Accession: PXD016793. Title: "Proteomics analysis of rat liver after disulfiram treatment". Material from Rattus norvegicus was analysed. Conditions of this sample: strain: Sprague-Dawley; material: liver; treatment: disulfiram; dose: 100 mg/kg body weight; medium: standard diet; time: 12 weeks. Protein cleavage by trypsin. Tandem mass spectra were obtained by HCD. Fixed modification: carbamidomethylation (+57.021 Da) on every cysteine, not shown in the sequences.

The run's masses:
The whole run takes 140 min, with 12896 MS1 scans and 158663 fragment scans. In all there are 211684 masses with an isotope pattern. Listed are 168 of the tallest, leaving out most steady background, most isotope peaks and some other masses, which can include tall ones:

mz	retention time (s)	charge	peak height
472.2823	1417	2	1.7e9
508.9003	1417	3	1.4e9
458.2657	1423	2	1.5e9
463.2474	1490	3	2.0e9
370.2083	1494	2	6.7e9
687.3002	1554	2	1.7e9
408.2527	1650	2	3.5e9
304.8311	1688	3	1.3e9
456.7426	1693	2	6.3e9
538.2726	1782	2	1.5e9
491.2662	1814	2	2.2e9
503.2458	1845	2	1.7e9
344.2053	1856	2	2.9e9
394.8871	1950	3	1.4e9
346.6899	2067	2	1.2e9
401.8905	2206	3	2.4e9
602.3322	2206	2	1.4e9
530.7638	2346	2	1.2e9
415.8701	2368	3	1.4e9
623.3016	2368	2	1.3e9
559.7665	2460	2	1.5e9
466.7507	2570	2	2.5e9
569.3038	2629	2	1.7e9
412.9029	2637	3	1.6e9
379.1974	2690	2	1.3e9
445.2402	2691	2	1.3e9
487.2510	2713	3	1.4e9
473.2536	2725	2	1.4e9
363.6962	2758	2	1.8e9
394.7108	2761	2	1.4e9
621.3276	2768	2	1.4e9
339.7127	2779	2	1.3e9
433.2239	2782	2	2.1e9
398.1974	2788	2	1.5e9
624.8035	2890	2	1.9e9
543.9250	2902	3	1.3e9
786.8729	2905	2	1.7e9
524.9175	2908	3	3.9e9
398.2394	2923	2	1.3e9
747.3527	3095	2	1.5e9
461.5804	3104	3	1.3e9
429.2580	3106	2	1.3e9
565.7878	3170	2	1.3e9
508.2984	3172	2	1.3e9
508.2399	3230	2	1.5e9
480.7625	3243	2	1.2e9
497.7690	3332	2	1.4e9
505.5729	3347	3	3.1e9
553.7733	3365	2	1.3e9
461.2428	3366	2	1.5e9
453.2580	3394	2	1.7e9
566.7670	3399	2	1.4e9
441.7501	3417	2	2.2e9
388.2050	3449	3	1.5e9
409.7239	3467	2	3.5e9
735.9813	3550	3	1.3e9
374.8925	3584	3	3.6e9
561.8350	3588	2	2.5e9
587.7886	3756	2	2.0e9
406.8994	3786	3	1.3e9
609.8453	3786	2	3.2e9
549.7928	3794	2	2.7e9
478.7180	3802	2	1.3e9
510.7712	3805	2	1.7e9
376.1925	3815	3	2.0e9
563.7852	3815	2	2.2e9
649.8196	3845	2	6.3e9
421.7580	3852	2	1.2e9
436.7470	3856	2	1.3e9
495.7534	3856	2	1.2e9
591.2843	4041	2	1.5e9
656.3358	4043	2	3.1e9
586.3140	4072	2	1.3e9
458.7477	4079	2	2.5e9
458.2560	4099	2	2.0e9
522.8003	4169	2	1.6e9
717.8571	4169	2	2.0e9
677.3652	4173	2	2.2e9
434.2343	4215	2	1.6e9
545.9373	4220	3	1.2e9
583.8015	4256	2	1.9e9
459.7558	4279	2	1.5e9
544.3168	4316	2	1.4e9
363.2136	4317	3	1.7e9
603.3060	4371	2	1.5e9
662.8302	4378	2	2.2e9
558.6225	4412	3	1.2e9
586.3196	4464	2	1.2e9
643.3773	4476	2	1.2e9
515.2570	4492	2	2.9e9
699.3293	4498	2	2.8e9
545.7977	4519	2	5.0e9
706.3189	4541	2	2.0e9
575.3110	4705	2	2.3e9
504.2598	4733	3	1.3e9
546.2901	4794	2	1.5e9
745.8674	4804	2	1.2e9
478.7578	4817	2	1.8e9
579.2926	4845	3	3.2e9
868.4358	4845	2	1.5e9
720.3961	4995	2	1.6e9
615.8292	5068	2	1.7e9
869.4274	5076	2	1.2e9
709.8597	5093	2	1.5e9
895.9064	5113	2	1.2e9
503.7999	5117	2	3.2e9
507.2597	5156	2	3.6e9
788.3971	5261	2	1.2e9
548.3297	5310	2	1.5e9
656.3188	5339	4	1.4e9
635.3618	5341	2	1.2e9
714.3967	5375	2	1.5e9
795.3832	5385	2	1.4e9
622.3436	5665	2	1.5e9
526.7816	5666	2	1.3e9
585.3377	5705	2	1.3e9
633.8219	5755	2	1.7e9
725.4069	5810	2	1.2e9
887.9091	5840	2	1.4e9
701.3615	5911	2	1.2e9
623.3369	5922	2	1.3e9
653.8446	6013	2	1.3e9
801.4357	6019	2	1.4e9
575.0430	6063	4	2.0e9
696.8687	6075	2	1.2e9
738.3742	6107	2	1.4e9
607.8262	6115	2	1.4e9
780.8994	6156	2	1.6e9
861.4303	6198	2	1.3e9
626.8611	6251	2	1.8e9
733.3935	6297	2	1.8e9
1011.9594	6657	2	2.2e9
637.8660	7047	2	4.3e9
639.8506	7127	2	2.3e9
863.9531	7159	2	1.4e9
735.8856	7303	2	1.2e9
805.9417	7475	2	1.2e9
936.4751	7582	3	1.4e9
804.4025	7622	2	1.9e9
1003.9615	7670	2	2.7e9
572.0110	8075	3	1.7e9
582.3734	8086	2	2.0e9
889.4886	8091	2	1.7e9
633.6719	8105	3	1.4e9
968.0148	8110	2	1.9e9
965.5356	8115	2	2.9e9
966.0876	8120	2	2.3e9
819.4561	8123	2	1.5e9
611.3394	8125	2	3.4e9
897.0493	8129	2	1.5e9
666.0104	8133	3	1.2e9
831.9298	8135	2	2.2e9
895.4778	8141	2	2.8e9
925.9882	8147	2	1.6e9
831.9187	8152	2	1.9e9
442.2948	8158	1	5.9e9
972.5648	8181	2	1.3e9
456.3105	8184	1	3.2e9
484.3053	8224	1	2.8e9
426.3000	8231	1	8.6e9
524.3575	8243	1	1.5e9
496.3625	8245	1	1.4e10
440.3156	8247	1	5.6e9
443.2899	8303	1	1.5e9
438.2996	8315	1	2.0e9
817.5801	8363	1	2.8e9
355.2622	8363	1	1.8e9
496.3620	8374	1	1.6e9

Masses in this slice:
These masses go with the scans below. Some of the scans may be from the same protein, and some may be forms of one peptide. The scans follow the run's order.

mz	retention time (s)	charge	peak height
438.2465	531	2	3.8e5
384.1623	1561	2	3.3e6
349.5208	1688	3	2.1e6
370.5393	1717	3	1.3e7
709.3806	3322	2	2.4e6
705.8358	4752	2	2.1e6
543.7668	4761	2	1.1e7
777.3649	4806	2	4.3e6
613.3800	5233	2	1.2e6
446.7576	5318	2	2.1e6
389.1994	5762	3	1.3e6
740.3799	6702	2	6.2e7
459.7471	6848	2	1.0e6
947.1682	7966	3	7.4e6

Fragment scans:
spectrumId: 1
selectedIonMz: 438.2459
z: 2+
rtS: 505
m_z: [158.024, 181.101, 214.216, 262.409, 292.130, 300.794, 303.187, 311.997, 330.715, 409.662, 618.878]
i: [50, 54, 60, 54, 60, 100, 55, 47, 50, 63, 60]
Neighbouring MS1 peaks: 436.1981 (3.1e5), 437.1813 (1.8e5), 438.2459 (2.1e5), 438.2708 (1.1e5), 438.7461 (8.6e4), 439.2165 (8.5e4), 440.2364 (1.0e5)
Candidate: LRRSAWS
Match confidence: low, 60%
Alternative assignments: anything else [low, 40%]
Peaks accounted for: 292.130 y2 +WS

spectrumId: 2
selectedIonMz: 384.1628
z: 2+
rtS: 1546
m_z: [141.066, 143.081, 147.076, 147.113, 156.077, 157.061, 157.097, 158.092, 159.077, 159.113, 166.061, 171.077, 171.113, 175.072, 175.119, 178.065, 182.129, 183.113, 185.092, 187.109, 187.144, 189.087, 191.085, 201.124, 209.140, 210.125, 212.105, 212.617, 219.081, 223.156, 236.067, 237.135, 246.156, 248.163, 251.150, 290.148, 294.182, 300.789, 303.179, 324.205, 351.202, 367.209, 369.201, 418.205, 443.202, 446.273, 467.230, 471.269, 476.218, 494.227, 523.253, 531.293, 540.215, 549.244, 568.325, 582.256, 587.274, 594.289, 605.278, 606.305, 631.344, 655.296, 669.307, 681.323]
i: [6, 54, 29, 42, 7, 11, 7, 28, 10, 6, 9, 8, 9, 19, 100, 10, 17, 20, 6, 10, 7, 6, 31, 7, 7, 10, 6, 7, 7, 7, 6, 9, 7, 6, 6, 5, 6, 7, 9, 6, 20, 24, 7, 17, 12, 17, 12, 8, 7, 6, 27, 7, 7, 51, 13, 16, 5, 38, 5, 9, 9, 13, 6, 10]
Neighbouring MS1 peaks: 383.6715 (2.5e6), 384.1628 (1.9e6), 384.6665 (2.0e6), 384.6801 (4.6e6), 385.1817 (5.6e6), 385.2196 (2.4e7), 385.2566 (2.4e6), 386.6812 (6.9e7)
Candidate: M(+15.99)AMDAGR
Match confidence: high, 95%
Alternative assignments: n/a
Peaks accounted for: 175.119 y1 +R | 303.179 y3 +AG | 418.205 y4 +D | 549.244 y5 +M | 219.081 b2 +M(+15.99)A | 158.092 y1-NH3 | 191.085 a2

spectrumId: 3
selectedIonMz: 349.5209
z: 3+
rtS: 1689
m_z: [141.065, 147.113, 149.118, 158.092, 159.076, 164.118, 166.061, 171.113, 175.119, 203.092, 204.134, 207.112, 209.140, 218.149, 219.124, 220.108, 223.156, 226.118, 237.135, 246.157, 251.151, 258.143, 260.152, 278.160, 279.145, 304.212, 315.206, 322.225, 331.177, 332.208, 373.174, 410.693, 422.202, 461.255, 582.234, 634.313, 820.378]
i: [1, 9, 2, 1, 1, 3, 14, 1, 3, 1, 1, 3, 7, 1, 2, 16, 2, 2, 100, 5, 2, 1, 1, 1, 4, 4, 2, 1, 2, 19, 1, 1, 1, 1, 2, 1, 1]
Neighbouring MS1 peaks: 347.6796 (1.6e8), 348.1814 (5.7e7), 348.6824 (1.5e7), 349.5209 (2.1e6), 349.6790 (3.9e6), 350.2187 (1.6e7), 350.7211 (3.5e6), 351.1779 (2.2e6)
Candidate: ILGEEDKSR
Match confidence: high, 85%
Alternative assignments: anything else [very low, 15%]
Peaks accounted for: 175.119 y1 +R | 634.313 y5 | 820.378 y7 +GE | 410.693 y7++ | 158.092 y1-NH3 | 373.174 y6-H2O++

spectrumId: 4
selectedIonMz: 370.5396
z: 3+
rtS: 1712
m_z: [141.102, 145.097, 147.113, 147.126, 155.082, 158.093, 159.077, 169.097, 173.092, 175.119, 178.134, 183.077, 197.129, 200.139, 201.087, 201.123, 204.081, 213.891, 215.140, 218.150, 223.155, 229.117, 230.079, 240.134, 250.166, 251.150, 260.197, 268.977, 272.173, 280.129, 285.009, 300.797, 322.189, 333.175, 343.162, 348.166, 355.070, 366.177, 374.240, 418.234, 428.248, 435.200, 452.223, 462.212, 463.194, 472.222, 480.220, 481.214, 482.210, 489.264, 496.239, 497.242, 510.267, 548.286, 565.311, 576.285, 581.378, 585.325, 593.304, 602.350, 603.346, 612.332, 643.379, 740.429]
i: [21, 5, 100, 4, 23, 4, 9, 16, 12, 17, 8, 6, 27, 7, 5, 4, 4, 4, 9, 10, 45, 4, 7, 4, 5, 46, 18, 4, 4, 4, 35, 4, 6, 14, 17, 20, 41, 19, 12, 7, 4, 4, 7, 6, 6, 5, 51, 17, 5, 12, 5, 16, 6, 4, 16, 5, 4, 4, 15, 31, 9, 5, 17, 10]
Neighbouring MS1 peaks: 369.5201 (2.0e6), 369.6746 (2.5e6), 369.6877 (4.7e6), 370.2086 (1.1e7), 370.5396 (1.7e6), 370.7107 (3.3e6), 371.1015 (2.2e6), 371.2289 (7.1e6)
Candidate: unassigned

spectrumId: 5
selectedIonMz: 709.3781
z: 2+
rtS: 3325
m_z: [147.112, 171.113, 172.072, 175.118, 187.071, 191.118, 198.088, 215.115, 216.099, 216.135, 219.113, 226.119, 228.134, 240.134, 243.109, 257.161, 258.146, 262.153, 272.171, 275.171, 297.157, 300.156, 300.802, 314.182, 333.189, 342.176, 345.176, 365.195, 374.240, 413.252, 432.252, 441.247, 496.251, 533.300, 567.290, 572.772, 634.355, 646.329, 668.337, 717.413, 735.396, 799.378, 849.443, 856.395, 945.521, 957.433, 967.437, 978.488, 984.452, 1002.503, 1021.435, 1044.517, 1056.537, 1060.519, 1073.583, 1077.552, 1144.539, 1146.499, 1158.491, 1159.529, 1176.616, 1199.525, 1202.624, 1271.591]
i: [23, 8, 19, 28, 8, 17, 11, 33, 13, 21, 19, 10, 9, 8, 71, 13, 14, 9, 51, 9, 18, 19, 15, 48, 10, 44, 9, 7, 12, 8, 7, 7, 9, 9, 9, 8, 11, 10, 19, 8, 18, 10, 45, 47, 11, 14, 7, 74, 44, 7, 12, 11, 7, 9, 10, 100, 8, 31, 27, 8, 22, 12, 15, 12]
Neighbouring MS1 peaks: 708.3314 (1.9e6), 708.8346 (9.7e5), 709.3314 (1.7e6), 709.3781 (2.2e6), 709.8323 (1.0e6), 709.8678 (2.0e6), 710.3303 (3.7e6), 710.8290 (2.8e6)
Candidate: SKEQEVTELVQK
Match confidence: very high, 99%
Alternative assignments: n/a
Peaks accounted for: 147.112 y1 +K | 275.171 y2 +Q | 374.240 y3 +V | 717.413 y6 +TEL | 945.521 y8 +EV | 1073.583 y9 +Q | 1202.624 y10 +E | 216.135 b2 +SK | 345.176 b3 +E | 1044.517 b9 | 257.161 y2-H2O | 258.146 y2-NH3

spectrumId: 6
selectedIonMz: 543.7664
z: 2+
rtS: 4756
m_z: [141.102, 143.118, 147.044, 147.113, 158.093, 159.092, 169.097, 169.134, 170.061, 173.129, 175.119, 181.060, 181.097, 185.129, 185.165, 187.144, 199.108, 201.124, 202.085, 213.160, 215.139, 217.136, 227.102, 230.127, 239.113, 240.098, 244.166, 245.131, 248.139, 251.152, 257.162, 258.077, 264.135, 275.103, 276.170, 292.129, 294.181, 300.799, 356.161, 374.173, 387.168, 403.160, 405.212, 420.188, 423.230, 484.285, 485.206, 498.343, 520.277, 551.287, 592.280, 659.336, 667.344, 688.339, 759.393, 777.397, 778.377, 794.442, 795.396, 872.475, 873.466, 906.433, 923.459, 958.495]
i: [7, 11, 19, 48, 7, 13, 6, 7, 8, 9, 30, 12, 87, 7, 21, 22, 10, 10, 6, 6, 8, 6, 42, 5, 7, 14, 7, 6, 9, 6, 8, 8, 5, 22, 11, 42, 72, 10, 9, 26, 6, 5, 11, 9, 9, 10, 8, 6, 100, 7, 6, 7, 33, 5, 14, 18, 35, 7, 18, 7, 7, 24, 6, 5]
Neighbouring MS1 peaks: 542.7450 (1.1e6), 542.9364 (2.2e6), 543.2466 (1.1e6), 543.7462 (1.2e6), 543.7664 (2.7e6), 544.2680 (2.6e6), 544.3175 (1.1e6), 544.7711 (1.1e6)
Candidate: YQQFPEFK
Match confidence: very high, 99%
Alternative assignments: n/a
Peaks accounted for: 147.113 y1 +K | 294.181 y2 +F | 520.277 y4 +PE | 667.344 y5 +F | 795.396 y6 +Q | 923.459 y7 +Q | 292.129 b2 +YQ | 420.188 b3 +Q | 276.170 y2-H2O | 405.212 y3-H2O | 777.397 y6-H2O | 778.377 y6-NH3 | 906.433 y7-NH3 | 275.103 b2-NH3 | 403.160 b3-NH3 | 264.135 a2 | 199.108 int. PE-CO | 227.102 int. PE | 356.161 int. FPE-H2O | 374.173 int. FPE

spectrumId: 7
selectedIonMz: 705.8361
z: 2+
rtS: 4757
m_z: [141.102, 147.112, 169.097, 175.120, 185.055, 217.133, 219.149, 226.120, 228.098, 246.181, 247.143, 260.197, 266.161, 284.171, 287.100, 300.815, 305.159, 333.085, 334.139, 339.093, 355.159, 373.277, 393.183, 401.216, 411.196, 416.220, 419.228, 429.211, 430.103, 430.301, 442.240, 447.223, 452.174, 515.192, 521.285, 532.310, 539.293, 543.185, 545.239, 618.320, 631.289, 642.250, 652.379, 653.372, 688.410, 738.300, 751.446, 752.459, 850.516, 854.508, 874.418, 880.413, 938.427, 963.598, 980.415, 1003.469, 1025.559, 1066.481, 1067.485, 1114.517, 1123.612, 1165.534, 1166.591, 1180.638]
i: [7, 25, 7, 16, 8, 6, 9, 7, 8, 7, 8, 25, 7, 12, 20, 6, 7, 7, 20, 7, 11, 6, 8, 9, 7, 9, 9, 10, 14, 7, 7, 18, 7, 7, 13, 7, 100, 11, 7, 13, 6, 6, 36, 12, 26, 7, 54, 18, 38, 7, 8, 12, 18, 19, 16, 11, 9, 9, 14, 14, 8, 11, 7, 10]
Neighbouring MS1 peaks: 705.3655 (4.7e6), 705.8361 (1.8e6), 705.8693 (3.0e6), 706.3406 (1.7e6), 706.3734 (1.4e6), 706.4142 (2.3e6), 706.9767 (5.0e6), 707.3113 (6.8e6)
Candidate: APQSFFDTTPSGR
Match confidence: high, 90%
Alternative assignments: n/a
Peaks accounted for: 175.120 y1 +R | 416.220 y4 +PSG | 618.320 y6 +TT | 880.413 y8 +FD | 1114.517 y10 +SF | 169.097 b2 +AP | 141.102 a2

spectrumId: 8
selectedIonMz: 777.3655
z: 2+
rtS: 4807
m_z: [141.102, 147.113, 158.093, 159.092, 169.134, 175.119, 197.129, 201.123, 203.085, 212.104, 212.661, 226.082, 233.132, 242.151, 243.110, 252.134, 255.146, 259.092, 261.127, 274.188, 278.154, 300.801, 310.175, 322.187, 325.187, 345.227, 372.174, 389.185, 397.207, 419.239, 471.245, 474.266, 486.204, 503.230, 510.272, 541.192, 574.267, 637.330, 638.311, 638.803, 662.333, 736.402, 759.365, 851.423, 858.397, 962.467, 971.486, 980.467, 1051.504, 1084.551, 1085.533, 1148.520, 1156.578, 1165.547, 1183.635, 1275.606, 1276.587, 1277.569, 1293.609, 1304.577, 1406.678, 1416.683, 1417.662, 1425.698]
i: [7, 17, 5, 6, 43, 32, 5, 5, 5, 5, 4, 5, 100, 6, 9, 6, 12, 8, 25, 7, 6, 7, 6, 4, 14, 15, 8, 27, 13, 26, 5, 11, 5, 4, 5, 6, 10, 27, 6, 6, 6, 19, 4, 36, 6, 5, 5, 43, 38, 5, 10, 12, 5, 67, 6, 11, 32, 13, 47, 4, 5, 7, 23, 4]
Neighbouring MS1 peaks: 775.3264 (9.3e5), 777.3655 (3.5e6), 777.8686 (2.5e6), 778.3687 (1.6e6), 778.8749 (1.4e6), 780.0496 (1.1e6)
Candidate: M(+15.99)IQNAEDVYEAVR
Match confidence: very high, 99%
Alternative assignments: n/a
Peaks accounted for: 175.119 y1 +R | 274.188 y2 +V | 345.227 y3 +A | 474.266 y4 +E | 637.330 y5 +Y | 736.402 y6 +V | 851.423 y7 +D | 980.467 y8 +E | 1051.504 y9 +A | 1165.547 y10 +N | 1293.609 y11 +Q | 1406.678 y12 +I | 261.127 b2 +M(+15.99)I | 389.185 b3 +Q | 503.230 b4 +N | 574.267 b5 +A | 158.093 y1-NH3 | 962.467 y8-H2O | 1148.520 y10-NH3 | 1275.606 y11-H2O | 1276.587 y11-NH3 | 638.311 y11-H2O++ | 638.803 y11-NH3++ | 197.129 b2-CH4SO | 325.187 b3-CH4SO | 486.204 b4-NH3 | 233.132 a2 | 242.151 int. IQ | 243.110 int. QN

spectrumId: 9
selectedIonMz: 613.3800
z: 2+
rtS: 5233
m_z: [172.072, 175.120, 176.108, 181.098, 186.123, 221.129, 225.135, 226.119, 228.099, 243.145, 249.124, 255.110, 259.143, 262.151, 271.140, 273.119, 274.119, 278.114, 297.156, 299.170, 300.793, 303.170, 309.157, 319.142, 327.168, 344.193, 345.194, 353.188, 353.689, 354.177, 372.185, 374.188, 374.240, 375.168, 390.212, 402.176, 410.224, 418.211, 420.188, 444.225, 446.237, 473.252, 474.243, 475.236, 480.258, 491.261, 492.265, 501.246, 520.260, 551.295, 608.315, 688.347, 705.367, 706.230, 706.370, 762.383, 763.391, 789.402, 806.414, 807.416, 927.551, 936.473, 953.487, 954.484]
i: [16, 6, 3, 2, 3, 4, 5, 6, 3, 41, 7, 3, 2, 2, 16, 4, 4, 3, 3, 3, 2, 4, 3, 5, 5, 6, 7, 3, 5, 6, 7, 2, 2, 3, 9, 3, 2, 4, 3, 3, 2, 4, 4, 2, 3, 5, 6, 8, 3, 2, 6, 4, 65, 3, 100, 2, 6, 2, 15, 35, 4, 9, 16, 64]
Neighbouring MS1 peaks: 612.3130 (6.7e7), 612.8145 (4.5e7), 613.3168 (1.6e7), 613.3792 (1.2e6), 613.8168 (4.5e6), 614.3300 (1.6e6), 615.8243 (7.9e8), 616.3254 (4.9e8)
Candidate: none found

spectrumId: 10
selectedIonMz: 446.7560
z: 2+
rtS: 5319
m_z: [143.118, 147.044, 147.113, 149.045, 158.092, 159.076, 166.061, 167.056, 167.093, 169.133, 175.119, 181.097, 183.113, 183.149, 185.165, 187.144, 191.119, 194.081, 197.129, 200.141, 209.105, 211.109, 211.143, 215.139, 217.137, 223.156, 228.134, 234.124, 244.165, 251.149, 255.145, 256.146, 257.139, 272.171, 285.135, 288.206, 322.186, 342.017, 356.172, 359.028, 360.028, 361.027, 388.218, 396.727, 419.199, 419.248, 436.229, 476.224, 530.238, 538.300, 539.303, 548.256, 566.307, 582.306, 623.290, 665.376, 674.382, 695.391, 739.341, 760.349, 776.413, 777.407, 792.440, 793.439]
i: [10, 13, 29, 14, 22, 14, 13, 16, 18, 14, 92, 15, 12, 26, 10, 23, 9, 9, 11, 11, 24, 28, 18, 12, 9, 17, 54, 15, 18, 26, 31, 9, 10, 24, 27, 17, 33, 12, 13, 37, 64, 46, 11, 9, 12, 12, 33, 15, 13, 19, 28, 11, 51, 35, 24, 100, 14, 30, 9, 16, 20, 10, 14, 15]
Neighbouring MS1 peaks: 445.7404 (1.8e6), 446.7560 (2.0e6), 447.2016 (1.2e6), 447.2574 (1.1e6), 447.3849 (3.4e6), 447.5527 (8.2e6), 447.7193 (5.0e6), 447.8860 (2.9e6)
Candidate: VQVFFPR
Match confidence: very high, 99%
Alternative assignments: n/a
Peaks accounted for: 175.119 y1 +R | 272.171 y2 +P | 566.307 y4 +FF | 665.376 y5 +V | 793.439 y6 +Q | 228.134 b2 +VQ | 158.092 y1-NH3 | 255.145 y2-NH3 | 776.413 y6-NH3 | 211.109 b2-NH3 | 200.141 a2

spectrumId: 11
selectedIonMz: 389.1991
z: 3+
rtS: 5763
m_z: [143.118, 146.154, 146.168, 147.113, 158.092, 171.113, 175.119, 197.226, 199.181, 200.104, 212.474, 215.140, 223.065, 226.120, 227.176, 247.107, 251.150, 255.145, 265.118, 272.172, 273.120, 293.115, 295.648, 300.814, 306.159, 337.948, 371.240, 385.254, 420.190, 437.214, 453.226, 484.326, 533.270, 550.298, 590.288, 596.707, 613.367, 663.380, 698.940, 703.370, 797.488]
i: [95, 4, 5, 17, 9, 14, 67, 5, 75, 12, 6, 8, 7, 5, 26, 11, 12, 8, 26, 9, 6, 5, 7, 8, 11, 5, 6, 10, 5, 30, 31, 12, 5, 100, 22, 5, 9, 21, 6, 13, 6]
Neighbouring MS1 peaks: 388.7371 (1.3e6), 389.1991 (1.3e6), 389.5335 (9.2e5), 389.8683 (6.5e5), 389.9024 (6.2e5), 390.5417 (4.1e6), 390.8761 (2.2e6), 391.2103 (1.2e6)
Candidate: GLEYLHFMR
Match confidence: very high, 99%
Alternative assignments: n/a
Peaks accounted for: 175.119 y1 +R | 306.159 y2 +M | 453.226 y3 +F | 590.288 y4 +H | 295.648 y4++ | 703.370 y5 +L | 171.113 b2 +GL | 158.092 y1-NH3 | 143.118 a2
Probable co-eluting peptide: AVAQALEVIPR (3+, m/z 389.57): 272.172 y2 | 385.254 y3 | 484.326 y4 | 613.367 y5 | 797.488 y7

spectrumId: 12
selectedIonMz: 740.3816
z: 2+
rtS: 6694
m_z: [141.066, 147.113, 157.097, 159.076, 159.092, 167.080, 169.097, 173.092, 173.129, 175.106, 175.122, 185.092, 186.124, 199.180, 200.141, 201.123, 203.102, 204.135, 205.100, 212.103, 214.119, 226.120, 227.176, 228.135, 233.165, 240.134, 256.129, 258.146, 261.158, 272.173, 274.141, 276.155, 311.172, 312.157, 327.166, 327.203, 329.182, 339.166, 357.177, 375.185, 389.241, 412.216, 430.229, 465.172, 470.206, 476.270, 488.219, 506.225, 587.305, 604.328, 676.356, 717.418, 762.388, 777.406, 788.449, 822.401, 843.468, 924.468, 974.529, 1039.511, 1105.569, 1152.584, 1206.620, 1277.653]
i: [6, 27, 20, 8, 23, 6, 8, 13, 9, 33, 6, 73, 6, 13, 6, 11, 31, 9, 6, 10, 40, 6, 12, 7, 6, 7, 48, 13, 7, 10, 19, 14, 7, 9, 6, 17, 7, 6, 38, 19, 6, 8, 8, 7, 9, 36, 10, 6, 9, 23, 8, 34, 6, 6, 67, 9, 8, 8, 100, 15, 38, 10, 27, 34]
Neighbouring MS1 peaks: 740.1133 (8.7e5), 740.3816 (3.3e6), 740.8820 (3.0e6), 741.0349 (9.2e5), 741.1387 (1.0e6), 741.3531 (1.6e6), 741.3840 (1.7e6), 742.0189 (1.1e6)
Candidate: TTATMWALQSIEK
Match confidence: very high, 99%
Alternative assignments: n/a
Peaks accounted for: 147.113 y1 +K | 276.155 y2 +E | 389.241 y3 +I | 476.270 y4 +S | 604.328 y5 +Q | 717.418 y6 +L | 788.449 y7 +A | 974.529 y8 +W | 1105.569 y9 +M | 1206.620 y10 +T | 1277.653 y11 +A | 203.102 b2 +TT | 274.141 b3 +A | 375.185 b4 +T | 506.225 b5 +M | 258.146 y2-H2O | 587.305 y5-NH3 | 185.092 b2-H2O | 256.129 b3-H2O | 357.177 b4-H2O | 488.219 b5-H2O | 175.106 a2 | 173.092 int. TA | 173.129 int. SI-CO | 201.123 int. SI | 311.172 int. LQS-H2O | 329.182 int. LQS | 159.092 W immonium

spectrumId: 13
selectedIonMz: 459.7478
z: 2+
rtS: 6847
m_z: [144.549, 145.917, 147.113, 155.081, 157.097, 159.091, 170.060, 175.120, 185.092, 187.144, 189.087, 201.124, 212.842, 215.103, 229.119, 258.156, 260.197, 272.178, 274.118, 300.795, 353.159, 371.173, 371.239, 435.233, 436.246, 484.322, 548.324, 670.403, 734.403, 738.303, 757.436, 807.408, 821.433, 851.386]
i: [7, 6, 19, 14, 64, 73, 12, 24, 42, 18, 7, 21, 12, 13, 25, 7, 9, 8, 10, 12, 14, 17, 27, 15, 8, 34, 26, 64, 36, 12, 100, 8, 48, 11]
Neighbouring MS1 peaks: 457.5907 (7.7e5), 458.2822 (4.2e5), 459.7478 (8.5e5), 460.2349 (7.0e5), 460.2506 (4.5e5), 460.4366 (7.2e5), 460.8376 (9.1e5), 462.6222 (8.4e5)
Candidate: PSWILM(+15.99)R
Match confidence: very high, 99%
Alternative assignments: n/a
Peaks accounted for: 175.120 y1 +R | 435.233 y3 +LM(+15.99) | 548.324 y4 +I | 734.403 y5 +W | 821.433 y6 +S | 185.092 b2 +PS | 371.173 b3 +W | 258.156 y2-CH4SO | 371.239 y3-CH4SO | 484.322 y4-CH4SO | 670.403 y5-CH4SO | 757.436 y6-CH4SO | 353.159 b3-H2O | 157.097 a2 | 274.118 int. SW | 159.091 W immonium

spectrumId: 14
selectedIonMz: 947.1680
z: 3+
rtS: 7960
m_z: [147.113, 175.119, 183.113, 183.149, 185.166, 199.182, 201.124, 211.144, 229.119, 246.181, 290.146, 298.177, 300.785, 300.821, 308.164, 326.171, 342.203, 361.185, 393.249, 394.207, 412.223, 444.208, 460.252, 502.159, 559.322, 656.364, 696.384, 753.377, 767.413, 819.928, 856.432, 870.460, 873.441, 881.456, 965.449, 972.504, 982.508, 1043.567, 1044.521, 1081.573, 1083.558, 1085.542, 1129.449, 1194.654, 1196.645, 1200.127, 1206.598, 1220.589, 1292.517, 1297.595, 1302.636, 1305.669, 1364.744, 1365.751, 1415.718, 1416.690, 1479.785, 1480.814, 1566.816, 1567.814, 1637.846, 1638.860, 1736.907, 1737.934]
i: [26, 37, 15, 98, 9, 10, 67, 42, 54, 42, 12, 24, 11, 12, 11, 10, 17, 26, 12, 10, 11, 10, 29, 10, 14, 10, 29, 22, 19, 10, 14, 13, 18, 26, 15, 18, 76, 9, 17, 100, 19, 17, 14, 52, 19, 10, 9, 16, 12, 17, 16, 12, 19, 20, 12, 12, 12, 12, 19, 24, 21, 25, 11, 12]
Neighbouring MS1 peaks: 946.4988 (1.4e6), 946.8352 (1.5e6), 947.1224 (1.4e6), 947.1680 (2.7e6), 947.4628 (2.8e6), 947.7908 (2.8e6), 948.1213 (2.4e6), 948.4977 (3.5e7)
Candidate: EVPISNGSGFIVASDGLIVTNAHVVADR at M+2
Match confidence: very high, 98%
Alternative assignments: n/a
Peaks accounted for: 175.119 y1 +R | 290.146 y2 +D | 361.185 y3 +A | 460.252 y4 +V | 559.322 y5 +V | 696.384 y6 +H | 767.413 y7 +A | 881.456 y8 +N | 982.508 y9 +T | 1081.573 y10 +V | 1194.654 y11 +I | 1364.744 y13 +GL | 1479.785 y14 +D | 1566.816 y15 +S | 1637.846 y16 +A | 1736.907 y17 +V | 1200.127 y24++ | 870.460 y26+++ +PI | 229.119 b2 +EV | 326.171 b3 +P | 308.164 b3-H2O | 1083.558 b11-H2O | 201.124 a2 | 298.177 a3 | 183.149 int. PI-CO | 211.144 int. PI | 1365.751 y13 M+1 | 1567.814 y15 M+1 | 1638.860 y16 M+1

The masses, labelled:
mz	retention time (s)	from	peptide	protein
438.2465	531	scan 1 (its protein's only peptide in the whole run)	LRRSAWS (uncertain)	Spmip2, if the peptide is right (rests on one peptide)
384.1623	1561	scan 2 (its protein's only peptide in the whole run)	M(+15.99)AMDAGR	Myt1l (rests on one peptide)
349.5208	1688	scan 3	ILGEEDKSR	Serpinb8
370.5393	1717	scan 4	no label	-
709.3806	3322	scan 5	SKEQEVTELVQK	Rai14
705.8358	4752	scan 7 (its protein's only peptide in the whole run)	APQSFFDTTPSGR	Abcc3 (rests on one peptide)
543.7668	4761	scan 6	YQQFPEFK	Cox15
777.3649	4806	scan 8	M(+15.99)IQNAEDVYEAVR	Htra2
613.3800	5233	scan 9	no label	-
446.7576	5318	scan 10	VQVFFPR	Serpinb8
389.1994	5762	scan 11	GLEYLHFMR	Stk4
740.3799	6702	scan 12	TTATMWALQSIEK	Tmem205
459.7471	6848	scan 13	PSWILM(+15.99)R	Atp5mf
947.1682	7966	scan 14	EVPISNGSGFIVASDGLIVTNAHVVADR at M+2	Htra2

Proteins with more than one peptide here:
- Scans 3 and 10: 2 peptides of Serpin B12 (Serpinb8, A6JSW1). These scans cover residues 18-26 and 265-271 of its 375 residues.
- Scans 8 and 14: 2 peptides of Serine protease HTRA2, mitochondrial (Htra2, F7FLZ6). These scans cover residues 176-203 and 420-432 of its 458 residues.